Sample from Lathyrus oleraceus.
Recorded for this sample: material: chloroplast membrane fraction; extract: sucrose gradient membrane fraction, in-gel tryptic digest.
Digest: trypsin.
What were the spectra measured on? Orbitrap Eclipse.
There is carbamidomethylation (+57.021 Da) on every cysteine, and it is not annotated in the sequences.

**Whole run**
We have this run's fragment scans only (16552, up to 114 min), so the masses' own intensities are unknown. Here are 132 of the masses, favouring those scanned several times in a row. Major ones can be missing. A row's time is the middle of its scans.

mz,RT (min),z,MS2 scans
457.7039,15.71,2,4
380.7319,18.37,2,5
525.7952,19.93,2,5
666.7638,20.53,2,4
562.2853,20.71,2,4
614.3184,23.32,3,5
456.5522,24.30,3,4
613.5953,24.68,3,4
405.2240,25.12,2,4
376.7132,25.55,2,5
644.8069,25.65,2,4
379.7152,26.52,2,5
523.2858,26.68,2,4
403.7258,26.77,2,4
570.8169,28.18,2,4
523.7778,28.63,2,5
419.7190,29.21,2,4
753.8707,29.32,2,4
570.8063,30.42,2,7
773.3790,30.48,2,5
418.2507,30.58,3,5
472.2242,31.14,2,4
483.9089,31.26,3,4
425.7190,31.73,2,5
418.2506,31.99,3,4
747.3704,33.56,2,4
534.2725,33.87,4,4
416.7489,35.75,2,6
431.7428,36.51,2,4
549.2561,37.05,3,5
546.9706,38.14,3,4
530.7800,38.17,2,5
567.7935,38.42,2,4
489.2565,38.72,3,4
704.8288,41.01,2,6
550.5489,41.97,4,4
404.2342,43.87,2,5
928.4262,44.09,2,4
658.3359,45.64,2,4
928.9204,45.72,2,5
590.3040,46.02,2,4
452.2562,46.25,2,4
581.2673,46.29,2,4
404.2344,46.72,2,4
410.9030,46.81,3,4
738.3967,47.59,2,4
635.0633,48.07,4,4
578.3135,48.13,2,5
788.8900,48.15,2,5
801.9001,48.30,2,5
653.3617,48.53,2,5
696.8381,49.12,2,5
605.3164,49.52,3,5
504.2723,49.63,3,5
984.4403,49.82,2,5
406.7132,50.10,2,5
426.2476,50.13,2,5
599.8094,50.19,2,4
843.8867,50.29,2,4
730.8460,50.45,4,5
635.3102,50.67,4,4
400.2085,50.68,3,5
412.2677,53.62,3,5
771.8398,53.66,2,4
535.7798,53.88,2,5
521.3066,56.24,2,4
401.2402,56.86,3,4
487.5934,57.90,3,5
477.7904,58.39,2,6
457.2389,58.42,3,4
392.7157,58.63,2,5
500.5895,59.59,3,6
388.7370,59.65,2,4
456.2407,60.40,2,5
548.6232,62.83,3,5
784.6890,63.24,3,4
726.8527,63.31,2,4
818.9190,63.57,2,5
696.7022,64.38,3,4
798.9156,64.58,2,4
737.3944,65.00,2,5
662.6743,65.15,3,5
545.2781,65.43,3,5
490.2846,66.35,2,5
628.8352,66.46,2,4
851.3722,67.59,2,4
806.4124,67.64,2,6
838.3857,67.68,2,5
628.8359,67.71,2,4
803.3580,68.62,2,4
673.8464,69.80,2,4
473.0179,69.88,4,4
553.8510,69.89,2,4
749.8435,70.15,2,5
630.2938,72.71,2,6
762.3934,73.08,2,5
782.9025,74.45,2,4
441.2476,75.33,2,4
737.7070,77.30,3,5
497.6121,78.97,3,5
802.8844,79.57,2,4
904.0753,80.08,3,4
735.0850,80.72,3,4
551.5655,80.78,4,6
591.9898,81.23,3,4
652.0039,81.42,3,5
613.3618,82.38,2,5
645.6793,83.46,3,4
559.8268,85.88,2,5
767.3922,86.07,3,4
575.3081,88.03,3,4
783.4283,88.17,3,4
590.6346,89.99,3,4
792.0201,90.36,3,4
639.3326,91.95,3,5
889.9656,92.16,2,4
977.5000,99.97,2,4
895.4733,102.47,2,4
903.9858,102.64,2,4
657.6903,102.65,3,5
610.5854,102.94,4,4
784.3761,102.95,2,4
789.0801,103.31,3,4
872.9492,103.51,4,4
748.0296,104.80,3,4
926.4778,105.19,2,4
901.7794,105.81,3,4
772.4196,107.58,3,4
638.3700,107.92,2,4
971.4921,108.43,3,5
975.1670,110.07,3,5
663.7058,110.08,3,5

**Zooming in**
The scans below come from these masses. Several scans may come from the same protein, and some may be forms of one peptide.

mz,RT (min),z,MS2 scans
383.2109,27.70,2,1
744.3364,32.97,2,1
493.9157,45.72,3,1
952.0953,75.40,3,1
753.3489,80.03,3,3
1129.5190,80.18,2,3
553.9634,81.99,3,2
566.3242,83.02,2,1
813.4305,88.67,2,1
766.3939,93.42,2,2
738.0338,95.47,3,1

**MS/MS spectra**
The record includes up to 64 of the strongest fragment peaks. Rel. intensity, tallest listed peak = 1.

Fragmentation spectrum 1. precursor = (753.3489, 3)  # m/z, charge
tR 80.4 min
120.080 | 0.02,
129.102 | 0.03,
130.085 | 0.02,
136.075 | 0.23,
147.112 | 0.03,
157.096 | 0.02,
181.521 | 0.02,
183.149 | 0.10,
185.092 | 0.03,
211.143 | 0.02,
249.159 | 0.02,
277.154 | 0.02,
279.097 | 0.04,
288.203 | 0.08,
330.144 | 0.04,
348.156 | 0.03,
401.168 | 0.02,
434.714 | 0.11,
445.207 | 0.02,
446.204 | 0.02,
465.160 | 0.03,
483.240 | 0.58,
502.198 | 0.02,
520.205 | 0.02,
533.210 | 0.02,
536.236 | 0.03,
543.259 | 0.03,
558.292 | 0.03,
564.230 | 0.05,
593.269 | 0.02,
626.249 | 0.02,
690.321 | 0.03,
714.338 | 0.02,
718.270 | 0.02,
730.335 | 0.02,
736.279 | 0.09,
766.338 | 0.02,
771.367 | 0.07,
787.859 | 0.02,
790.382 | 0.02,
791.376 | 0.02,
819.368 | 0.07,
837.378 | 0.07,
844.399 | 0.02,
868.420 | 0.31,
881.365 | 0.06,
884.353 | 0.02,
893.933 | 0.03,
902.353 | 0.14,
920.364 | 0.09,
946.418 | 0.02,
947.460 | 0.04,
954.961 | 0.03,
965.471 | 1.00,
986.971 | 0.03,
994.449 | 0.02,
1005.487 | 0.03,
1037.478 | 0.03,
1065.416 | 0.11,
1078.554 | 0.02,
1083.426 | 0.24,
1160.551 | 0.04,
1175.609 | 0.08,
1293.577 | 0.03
Fragment annotation: 147.112 (y1), 771.367 (y6), 868.420 (y7), 434.714 (y7(2+)), 965.471 (y8), 483.240 (y8(2+)), 1078.554 (y9), 1175.609 (y10), 279.097 (b2), 465.160 (b4), 564.230 (b5), 736.279 (b7), 920.364 (b9), 1083.426 (b10), 129.102 (y1-H2O), 130.085 (y1-NH3), 947.460 (y8-H2O), 718.270 (b7-H2O), 902.353 (b9-H2O), 1065.416 (b10-H2O), 536.236 (a5), 157.096 (internal GV), 183.149 (internal PI-CO), 185.092 (internal PS), 211.143 (internal PI), 330.144 (internal PSY-H2O), 348.156 (internal PSY), 401.168 (internal DEGV), 445.207 (internal PSYP), 446.204 (internal PGYQ), 543.259 (internal PPGYQ), 558.292 (internal PSYPI), 593.269 (internal PGYQF), 690.321 (internal PPGYQF), 120.080 (imm(F)), 136.075 (imm(Y))
Candidate sequences:
1) YDEGVGDPSYPIPPGYQFEK, high, 99%

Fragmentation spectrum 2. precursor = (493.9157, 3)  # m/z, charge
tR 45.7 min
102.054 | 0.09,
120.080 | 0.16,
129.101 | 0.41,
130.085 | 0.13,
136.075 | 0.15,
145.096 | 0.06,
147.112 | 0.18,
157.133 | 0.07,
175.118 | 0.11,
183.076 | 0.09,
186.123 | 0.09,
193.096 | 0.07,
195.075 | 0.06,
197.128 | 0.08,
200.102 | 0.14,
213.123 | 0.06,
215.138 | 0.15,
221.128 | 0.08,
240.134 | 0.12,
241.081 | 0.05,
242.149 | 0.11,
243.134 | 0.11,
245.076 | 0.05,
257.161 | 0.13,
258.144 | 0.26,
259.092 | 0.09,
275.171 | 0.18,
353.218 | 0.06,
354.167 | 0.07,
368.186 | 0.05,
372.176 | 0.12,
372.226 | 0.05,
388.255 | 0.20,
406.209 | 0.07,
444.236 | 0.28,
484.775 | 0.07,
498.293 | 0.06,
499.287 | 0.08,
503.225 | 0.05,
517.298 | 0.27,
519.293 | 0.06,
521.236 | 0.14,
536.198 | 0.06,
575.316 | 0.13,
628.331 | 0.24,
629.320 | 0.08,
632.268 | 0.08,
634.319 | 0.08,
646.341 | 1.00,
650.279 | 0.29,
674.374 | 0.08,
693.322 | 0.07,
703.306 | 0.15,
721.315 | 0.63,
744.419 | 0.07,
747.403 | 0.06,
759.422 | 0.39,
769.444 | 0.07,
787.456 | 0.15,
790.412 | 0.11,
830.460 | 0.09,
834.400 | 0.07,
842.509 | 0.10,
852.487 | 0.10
Fragment annotation: 147.112 (y1), 275.171 (y2), 388.255 (y3), 517.298 (y4), 646.341 (y5), 759.422 (y6), 830.460 (y7), 186.123 (b2), 406.209 (b4), 521.236 (b5), 650.279 (b6), 721.315 (b7), 834.400 (b8), 129.101 (y1-H2O), 130.085 (y1-NH3), 257.161 (y2-H2O), 258.144 (y2-NH3), 499.287 (y4-H2O), 628.331 (y5-H2O), 629.320 (y5-NH3), 503.225 (b5-H2O), 632.268 (b6-H2O), 703.306 (b7-H2O), 693.322 (a7), 215.138 (internal IE-CO), 241.081 (internal EE-H2O), 242.149 (internal LQ), 243.134 (internal IE), 245.076 (internal DE), 259.092 (internal EE), 354.167 (internal IEE-H2O), 372.176 (internal IEE), 102.054 (imm(E)), 136.075 (imm(Y))
Candidate sequences:
1) GKGYDEAIEELQK, high, 99%

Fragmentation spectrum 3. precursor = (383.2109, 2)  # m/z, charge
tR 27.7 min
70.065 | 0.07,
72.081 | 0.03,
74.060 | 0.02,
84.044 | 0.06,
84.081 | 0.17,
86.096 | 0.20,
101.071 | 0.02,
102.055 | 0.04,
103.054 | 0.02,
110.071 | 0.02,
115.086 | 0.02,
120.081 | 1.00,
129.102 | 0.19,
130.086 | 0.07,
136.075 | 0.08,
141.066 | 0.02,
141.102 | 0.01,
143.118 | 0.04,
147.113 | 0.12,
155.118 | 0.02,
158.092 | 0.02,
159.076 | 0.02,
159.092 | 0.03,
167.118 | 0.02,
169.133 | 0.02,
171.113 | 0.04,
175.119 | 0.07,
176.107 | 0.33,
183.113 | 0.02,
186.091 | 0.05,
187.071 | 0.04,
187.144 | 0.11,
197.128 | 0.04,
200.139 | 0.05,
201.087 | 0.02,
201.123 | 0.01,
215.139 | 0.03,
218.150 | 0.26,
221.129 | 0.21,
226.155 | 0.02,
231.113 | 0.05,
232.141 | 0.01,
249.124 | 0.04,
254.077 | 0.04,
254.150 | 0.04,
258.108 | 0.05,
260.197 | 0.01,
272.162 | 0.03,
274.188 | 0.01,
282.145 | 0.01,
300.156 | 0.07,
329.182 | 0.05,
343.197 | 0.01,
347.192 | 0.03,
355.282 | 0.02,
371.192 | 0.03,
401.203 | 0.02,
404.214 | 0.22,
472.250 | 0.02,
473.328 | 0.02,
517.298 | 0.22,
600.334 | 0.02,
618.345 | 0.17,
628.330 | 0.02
Fragment annotation: 147.113 (y1), 218.150 (y2), 347.192 (y3), 404.214 (y4), 517.298 (y5), 618.345 (y6), 249.124 (b2), 129.102 (y1-H2O), 130.086 (y1-NH3), 200.139 (y2-H2O), 201.123 (y2-NH3), 329.182 (y3-H2O), 600.334 (y6-H2O), 231.113 (b2-H2O), 221.129 (a2), 143.118 (internal LG-CO), 159.076 (internal GE-CO), 171.113 (internal LG), 187.071 (internal GE), 187.144 (internal TL-CO), 197.128 (internal TL-H2O), 201.087 (internal EA), 215.139 (internal TL), 254.150 (internal TLG-H2O), 258.108 (internal GEA), 272.162 (internal TLG), 282.145 (internal LGE-H2O), 300.156 (internal LGE), 371.192 (internal LGEA), 401.203 (internal TLGE), 74.060 (imm(T)), 84.044 (imm(E-H2O)), 84.081 (imm(K-NH3)), 86.096 (imm(L/I)), 102.055 (imm(E)), 120.081 (imm(F))
Candidate sequences:
1) FTLGEAK, high, 99%

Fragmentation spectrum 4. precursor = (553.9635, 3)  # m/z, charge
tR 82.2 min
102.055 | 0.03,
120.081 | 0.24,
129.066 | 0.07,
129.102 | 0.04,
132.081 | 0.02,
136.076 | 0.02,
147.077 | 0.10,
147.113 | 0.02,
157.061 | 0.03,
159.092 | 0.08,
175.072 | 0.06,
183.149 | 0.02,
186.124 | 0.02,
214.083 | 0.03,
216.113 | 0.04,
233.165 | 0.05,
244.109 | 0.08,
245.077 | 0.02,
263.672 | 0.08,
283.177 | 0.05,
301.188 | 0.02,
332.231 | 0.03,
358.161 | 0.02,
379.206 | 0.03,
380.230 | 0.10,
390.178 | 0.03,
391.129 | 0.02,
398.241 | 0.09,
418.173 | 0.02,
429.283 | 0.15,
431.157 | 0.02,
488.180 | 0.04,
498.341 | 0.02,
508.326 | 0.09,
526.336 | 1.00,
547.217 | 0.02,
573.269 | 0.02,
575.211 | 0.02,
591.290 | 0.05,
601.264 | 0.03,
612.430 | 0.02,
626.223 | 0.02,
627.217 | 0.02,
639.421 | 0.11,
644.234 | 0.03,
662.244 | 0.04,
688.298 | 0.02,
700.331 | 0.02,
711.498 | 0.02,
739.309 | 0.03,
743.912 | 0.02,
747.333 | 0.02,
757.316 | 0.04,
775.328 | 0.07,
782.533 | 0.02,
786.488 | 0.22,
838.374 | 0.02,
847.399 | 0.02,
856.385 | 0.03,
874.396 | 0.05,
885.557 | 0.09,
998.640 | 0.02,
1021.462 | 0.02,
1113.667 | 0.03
Fragment annotation: 147.113 (y1), 332.231 (y3), 429.283 (y4), 526.336 (y5), 263.672 (y5(2+)), 639.421 (y6), 786.488 (y7), 885.557 (y8), 998.640 (y9), 1113.667 (y10), 175.072 (b2), 418.173 (b4), 547.217 (b5), 662.244 (b6), 775.328 (b7), 874.396 (b8), 1021.462 (b9), 129.102 (y1-H2O), 157.061 (b2-H2O), 214.083 (b3-H2O), 644.234 (b6-H2O), 757.316 (b7-H2O), 856.385 (b8-H2O), 147.077 (a2), 390.178 (a4), 747.333 (a7), 186.124 (internal GK), 216.113 (internal GW-CO), 244.109 (internal GW), 245.077 (internal ED), 283.177 (internal PGK), 358.161 (internal EDL), 380.230 (internal PPGK), 431.157 (internal WED), 488.180 (internal GWED), 102.055 (imm(E)), 120.081 (imm(F)), 159.092 (imm(W))
Candidate sequences:
1) SSGWEDLVFIPPGKK, high, 99%

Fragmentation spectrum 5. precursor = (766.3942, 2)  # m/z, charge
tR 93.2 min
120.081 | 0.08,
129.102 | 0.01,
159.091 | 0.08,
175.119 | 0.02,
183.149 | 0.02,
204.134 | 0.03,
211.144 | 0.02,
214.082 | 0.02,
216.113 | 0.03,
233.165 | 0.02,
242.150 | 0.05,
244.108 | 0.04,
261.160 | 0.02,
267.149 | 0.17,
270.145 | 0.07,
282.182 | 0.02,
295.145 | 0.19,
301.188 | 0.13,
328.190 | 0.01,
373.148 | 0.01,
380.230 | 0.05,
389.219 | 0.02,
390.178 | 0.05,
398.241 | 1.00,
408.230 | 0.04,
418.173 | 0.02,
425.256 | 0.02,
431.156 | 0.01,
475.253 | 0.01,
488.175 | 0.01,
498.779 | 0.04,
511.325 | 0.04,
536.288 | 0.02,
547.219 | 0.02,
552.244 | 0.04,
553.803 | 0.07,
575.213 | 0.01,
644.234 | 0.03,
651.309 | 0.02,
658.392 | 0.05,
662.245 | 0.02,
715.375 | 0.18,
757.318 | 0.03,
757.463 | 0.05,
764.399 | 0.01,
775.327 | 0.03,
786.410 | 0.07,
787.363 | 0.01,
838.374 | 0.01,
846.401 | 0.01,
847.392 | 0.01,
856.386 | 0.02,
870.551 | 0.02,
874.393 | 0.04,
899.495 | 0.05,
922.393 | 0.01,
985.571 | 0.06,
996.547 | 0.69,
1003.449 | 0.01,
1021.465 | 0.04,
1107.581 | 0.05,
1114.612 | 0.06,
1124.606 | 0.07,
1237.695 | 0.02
Against scan 4, the neutral mass is about 128.09 Da lighter. Recurring here: scan 4's b4, b5, b6, b7, b8 and b9. Shifted by that mass: that scan's y3 to 204.134 (y2 here), y4 to 301.188 (y3 here), y5 to 398.241 (y4 here), y6 to 511.325 (y5 here), y7 to 658.392 (y6 here).
Fragment annotation: 204.134 (y2), 301.188 (y3), 398.241 (y4), 511.325 (y5), 658.392 (y6), 757.463 (y7), 870.551 (y8), 985.571 (y9), 1114.612 (y10), 418.173 (b4), 547.219 (b5), 662.245 (b6), 775.327 (b7), 874.393 (b8), 1021.465 (b9), 129.102 (y1-H2O), 380.230 (y4-H2O), 214.082 (b3-H2O), 644.234 (b6-H2O), 757.318 (b7-H2O), 856.386 (b8-H2O), 1003.449 (b9-H2O), 390.178 (a4), 846.401 (a8), 183.149 (internal IP-CO), 211.144 (internal IP), 216.113 (internal GW-CO), 233.165 (internal FI-CO), 244.108 (internal GW), 261.160 (internal FI), 328.190 (internal DLV), 431.156 (internal WED), 475.253 (internal DLVF), 488.175 (internal GWED), 120.081 (imm(F)), 159.091 (imm(W))
Candidate sequences:
1) SSGWEDLVFIPPGK, high, 99%
Looks chimeric with: FFIQPLAPTEAAAR (2+), giving 175.119 (y1), 295.145 (b2), 408.230 (b3), 536.288 (b4), 715.375 (y7), 786.410 (y8), 899.495 (y9), 996.547 (y10), 1124.606 (y11), 1237.695 (y12)

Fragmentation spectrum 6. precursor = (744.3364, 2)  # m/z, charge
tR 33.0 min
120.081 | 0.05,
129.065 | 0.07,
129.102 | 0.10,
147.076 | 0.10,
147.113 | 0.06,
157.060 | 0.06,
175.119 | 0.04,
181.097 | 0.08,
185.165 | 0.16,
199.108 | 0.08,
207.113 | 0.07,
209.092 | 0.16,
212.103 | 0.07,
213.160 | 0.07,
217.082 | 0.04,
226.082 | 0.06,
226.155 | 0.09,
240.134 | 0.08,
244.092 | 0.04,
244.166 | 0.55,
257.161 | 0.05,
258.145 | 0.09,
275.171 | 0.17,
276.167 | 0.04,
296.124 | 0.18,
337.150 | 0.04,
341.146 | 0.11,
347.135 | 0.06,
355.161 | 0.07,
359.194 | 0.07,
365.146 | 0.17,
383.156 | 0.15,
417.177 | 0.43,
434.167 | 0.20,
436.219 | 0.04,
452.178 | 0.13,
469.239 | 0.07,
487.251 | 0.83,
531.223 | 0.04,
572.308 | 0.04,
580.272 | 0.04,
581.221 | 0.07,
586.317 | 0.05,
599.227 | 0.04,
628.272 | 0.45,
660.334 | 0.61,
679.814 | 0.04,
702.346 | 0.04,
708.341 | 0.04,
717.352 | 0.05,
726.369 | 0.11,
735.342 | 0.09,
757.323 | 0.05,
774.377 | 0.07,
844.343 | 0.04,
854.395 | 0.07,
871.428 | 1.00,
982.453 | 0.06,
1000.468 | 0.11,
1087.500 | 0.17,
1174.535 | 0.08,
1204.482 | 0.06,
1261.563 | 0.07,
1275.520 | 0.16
Fragment annotation: 147.113 (y1), 244.166 (y2), 359.194 (y3), 660.334 (y6), 774.377 (y7), 871.428 (y8), 436.219 (y8(2+)), 1000.468 (y9), 1087.500 (y10), 1174.535 (y11), 1261.563 (y12), 679.814 (y13(2+)), 129.102 (y1-H2O), 226.155 (y2-H2O), 854.395 (y8-NH3), 982.453 (y9-H2O), 209.092 (b2-H2O), 296.124 (b3-H2O), 383.156 (b4-H2O), 599.227 (b6-H2O), 199.108 (a2), 212.103 (internal PN), 217.082 (internal SE), 341.146 (internal EPN), 417.177 (internal PGFD), 628.272 (internal PNPGFD), 120.081 (imm(F))
Candidate sequences:
1) EPSSSEPNPGFDPK, high, 99%

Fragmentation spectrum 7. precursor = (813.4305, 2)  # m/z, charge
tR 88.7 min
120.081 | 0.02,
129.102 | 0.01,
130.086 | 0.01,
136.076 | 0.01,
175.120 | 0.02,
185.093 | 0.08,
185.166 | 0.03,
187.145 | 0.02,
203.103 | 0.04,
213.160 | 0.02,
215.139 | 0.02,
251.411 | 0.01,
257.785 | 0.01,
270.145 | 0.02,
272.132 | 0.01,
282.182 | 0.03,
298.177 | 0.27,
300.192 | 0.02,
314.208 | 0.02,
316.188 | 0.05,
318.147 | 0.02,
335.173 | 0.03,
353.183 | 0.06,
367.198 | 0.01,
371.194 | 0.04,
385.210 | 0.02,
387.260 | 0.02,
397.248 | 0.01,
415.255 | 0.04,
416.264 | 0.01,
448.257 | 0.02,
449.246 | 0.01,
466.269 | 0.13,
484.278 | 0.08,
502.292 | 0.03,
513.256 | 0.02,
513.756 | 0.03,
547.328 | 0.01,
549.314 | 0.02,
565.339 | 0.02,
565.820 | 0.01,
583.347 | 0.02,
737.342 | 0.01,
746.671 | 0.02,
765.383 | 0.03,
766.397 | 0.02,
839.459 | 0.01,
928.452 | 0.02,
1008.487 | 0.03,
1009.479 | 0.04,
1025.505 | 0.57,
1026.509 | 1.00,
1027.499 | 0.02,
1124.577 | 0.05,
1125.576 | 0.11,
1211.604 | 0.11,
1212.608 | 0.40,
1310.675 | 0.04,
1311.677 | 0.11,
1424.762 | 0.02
Fragment annotation: 175.120 (y1), 549.314 (y4), 765.383 (y6), 928.452 (y7), 1025.505 (y8), 513.256 (y8(2+)), 1124.577 (y9), 1211.604 (y10), 1310.675 (y11), 203.103 (b2), 316.188 (b3), 415.255 (b4), 502.292 (b5), 272.132 (y2-NH3), 1008.487 (y8-NH3), 185.093 (b2-H2O), 298.177 (b3-H2O), 397.248 (b4-H2O), 484.278 (b5-H2O), 583.347 (b6-H2O), 387.260 (a4), 282.182 (internal LVS-H2O), 300.192 (internal LVS), 314.208 (internal TLV), 120.081 (imm(F)), 136.076 (imm(Y))
Candidate sequences:
1) TTLVSVPYSEFLNR, high, 99%

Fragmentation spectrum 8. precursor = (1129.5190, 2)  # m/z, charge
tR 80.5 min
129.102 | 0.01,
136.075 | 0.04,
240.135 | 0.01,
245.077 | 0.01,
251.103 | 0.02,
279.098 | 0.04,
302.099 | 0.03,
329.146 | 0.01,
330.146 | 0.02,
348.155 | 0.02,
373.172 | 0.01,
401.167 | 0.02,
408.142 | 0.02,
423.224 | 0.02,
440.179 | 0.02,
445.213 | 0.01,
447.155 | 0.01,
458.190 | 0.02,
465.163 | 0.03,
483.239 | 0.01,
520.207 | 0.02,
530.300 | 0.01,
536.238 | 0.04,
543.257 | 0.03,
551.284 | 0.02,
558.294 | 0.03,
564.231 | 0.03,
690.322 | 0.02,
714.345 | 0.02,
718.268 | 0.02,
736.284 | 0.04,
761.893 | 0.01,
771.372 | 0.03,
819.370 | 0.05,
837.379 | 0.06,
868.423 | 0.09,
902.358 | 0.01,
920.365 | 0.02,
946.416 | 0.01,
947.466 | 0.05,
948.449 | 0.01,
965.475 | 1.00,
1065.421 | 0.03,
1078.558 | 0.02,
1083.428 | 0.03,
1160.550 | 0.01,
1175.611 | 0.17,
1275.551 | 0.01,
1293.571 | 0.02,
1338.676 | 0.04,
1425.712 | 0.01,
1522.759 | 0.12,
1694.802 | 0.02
The same neutral mass as scan 1, at another charge and at about the same time. Shared peaks include scan 1's b7, b9, b10, y6, y7, y8, y9 and y10.
Fragment annotation: 423.224 (y3), 551.284 (y4), 714.345 (y5), 771.372 (y6), 868.423 (y7), 965.475 (y8), 1078.558 (y9), 1175.611 (y10), 1338.676 (y11), 1425.712 (y12), 1522.759 (y13), 1694.802 (y15), 279.098 (b2), 408.142 (b3), 465.163 (b4), 564.231 (b5), 736.284 (b7), 920.365 (b9), 1083.428 (b10), 1293.571 (b12), 129.102 (y1-H2O), 947.466 (y8-H2O), 948.449 (y8-NH3), 447.155 (b4-H2O), 718.268 (b7-H2O), 902.358 (b9-H2O), 1065.421 (b10-H2O), 1275.551 (b12-H2O), 251.103 (a2), 536.238 (a5), 245.077 (internal DE), 302.099 (internal DEG), 329.146 (internal GVGD), 330.146 (internal PSY-H2O), 348.155 (internal PSY), 401.167 (internal DEGV), 543.257 (internal PPGYQ), 558.294 (internal PSYPI), 690.322 (internal PPGYQF), 136.075 (imm(Y))
Candidate sequences:
1) YDEGVGDPSYPIPPGYQFEK, high, 99%

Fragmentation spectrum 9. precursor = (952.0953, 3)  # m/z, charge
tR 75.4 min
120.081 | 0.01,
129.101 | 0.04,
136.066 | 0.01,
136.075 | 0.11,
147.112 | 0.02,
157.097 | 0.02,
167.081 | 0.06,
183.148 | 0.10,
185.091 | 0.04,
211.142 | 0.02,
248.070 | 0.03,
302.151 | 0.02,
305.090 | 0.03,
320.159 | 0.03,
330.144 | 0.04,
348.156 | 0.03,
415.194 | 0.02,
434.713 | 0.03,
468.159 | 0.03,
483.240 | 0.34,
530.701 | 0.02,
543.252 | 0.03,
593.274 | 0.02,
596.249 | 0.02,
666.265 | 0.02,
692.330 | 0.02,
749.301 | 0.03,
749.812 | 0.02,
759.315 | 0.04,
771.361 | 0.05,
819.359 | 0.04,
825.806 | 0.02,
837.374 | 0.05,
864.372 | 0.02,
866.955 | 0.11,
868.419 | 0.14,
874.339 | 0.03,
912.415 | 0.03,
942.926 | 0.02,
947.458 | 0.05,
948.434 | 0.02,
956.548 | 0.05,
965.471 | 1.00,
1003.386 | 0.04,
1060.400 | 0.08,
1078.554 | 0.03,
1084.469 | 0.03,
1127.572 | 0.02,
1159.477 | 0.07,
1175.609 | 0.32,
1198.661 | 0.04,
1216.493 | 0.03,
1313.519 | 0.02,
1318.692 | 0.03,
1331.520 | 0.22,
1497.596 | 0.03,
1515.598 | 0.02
Fragment annotation: 147.112 (y1), 771.361 (y6), 868.419 (y7), 434.713 (y7(2+)), 965.471 (y8), 483.240 (y8(2+)), 1078.554 (y9), 1175.609 (y10), 248.070 (b2), 305.090 (b3), 468.159 (b4), 596.249 (b5), 759.315 (b6), 874.339 (b7), 1003.386 (b8), 1060.400 (b9), 530.701 (b9(2+)), 1159.477 (b10), 1216.493 (b11), 1331.520 (b12), 666.265 (b12(2+)), 1515.598 (b14), 129.101 (y1-H2O), 947.458 (y8-H2O), 1313.519 (b12-H2O), 1497.596 (b14-H2O), 749.301 (b14-H2O(2+)), 157.097 (internal GV), 167.081 (internal PS-H2O), 183.148 (internal PI-CO), 185.091 (internal PS), 211.142 (internal PI), 330.144 (internal PSY-H2O), 348.156 (internal PSY), 415.194 (internal PPGY), 543.252 (internal PPGYQ), 593.274 (internal PGYQF), 120.081 (imm(F)), 136.075 (imm(Y))
Candidate sequences:
1) SCGYKYDEGVGDPSYPIPPGYQFEK via the M+1 peak, high, 99%

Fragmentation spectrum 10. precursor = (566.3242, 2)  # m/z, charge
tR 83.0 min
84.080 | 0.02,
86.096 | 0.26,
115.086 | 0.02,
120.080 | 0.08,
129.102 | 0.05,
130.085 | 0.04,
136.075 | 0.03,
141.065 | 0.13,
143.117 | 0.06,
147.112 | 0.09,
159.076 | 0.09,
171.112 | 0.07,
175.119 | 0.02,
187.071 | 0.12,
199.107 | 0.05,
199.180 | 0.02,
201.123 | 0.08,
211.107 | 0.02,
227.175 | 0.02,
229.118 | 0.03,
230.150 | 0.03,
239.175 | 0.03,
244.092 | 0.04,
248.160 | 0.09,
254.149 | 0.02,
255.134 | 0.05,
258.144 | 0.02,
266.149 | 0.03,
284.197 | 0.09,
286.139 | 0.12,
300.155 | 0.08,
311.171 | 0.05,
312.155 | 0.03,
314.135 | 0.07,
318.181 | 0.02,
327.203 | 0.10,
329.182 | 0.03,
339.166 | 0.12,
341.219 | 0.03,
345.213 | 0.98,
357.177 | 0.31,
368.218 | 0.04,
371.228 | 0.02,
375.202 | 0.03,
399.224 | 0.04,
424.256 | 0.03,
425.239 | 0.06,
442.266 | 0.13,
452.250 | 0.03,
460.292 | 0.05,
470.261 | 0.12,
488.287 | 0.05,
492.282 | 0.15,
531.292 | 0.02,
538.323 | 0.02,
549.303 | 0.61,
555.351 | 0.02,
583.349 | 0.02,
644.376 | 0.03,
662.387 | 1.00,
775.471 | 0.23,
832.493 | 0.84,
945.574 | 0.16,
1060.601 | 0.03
Fragment annotation: 147.112 (y1), 248.160 (y2), 345.213 (y3), 492.282 (y4), 549.303 (y5), 662.387 (y6), 775.471 (y7), 832.493 (y8), 945.574 (y9), 1060.601 (y10), 187.071 (b2), 300.155 (b3), 357.177 (b4), 470.261 (b5), 583.349 (b6), 129.102 (y1-H2O), 130.085 (y1-NH3), 230.150 (y2-H2O), 327.203 (y3-H2O), 531.292 (y5-H2O), 266.149 (y5-H2O(2+)), 644.376 (y6-H2O), 339.166 (b4-H2O), 452.250 (b5-H2O), 159.076 (a2), 329.182 (a4), 442.266 (a5), 555.351 (a6), 143.117 (internal LG-CO), 171.112 (internal LG), 199.107 (internal PT), 199.180 (internal IL-CO), 201.123 (internal DL-CO), 227.175 (internal IL), 229.118 (internal DL), 284.197 (internal LGI), 286.139 (internal DLG), 318.181 (internal LGF), 341.219 (internal GILG), 399.224 (internal DLGI), 84.080 (imm(K-NH3)), 86.096 (imm(L/I)), 120.080 (imm(F))
Candidate sequences:
1) ADLGILGFPTK, high, 99%

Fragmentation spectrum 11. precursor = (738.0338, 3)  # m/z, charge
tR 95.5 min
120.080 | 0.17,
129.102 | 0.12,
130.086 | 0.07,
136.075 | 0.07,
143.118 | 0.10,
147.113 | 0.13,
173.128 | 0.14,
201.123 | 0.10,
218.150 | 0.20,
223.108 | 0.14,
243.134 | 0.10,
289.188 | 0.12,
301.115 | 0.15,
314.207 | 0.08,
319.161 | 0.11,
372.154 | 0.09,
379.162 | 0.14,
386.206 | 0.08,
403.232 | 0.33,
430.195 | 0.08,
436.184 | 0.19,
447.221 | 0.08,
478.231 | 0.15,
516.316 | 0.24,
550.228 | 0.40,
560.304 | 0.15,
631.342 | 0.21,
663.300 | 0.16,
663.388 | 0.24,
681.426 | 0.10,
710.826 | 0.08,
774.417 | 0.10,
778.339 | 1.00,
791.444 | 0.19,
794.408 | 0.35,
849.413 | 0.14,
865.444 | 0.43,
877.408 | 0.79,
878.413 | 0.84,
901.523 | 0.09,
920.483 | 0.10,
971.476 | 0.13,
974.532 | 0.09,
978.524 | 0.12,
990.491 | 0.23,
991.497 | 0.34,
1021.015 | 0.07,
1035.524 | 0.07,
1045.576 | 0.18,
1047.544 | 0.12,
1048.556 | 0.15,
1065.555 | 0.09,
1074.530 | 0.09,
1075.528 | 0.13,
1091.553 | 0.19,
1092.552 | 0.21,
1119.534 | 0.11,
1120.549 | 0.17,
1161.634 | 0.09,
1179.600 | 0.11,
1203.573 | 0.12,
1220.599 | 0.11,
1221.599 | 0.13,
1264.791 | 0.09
Fragment annotation: 147.113 (y1), 319.161 (y3), 447.221 (y4), 560.304 (y5), 631.342 (y6), 794.408 (y7), 865.444 (y8), 978.524 (y9), 1065.555 (y10), 1179.600 (y11), 379.162 (b3), 478.231 (b4), 129.102 (y1-H2O), 130.086 (y1-NH3), 430.195 (y4-NH3), 1047.544 (y10-H2O), 223.108 (a2), 301.115 (internal AND), 372.154 (internal ANDA), 386.206 (internal ANSL), 136.075 (imm(Y)), 1048.556 (y10-H2O isotope)
Candidate sequences:
1) SYQVLANDAANSLAYALQDGK, high, 99%

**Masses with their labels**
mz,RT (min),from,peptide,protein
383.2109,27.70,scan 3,FTLGEAK,Protein LOW PSII ACCUMULATION 3 (A0A9D4W0I5)
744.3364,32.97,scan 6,EPSSSEPNPGFDPK,Protein LOW PSII ACCUMULATION 3 (A0A9D4W0I5)
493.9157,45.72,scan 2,GKGYDEAIEELQK,"Carbonic anhydrase, chloroplastic (P17067)"
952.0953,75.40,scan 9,SCGYKYDEGVGDPSYPIPPGYQFEK via the M+1 peak,Rubredoxin-like domain-containing protein (A0A9D5ADT6)
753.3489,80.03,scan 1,YDEGVGDPSYPIPPGYQFEK,Rubredoxin-like domain-containing protein (A0A9D5ADT6)
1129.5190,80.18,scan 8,YDEGVGDPSYPIPPGYQFEK,Rubredoxin-like domain-containing protein (A0A9D5ADT6)
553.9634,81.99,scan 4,SSGWEDLVFIPPGKK,TIC22
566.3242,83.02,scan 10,ADLGILGFPTK,Protein LOW PSII ACCUMULATION 3 (A0A9D4W0I5)
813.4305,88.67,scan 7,TTLVSVPYSEFLNR,ATP-dependent zinc metalloprotease FTSH 9 (A0A9D4WTE8)
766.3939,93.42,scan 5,SSGWEDLVFIPPGK,TIC22
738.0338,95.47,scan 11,SYQVLANDAANSLAYALQDGK,Protein LOW PSII ACCUMULATION 3 (A0A9D4W0I5)

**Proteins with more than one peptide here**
- Scans 1, 8 and 9: 2 peptides of Rubredoxin-like domain-containing protein (KIW84_051357, A0A9D5ADT6). These scans cover residues 88-112 of its 179 residues.
- Scans 3, 6, 10 and 11: 4 peptides of Protein LOW PSII ACCUMULATION 3 (KIW84_076939, A0A9D4W0I5). These scans cover residues 50-63, 73-93, 250-260 and 327-333 of its 377 residues.
- Scans 4 and 5: 2 peptides of Protein TIC 22, chloroplastic (TIC22, Q9ZST9). These scans cover residues 228-242 of its 252 residues.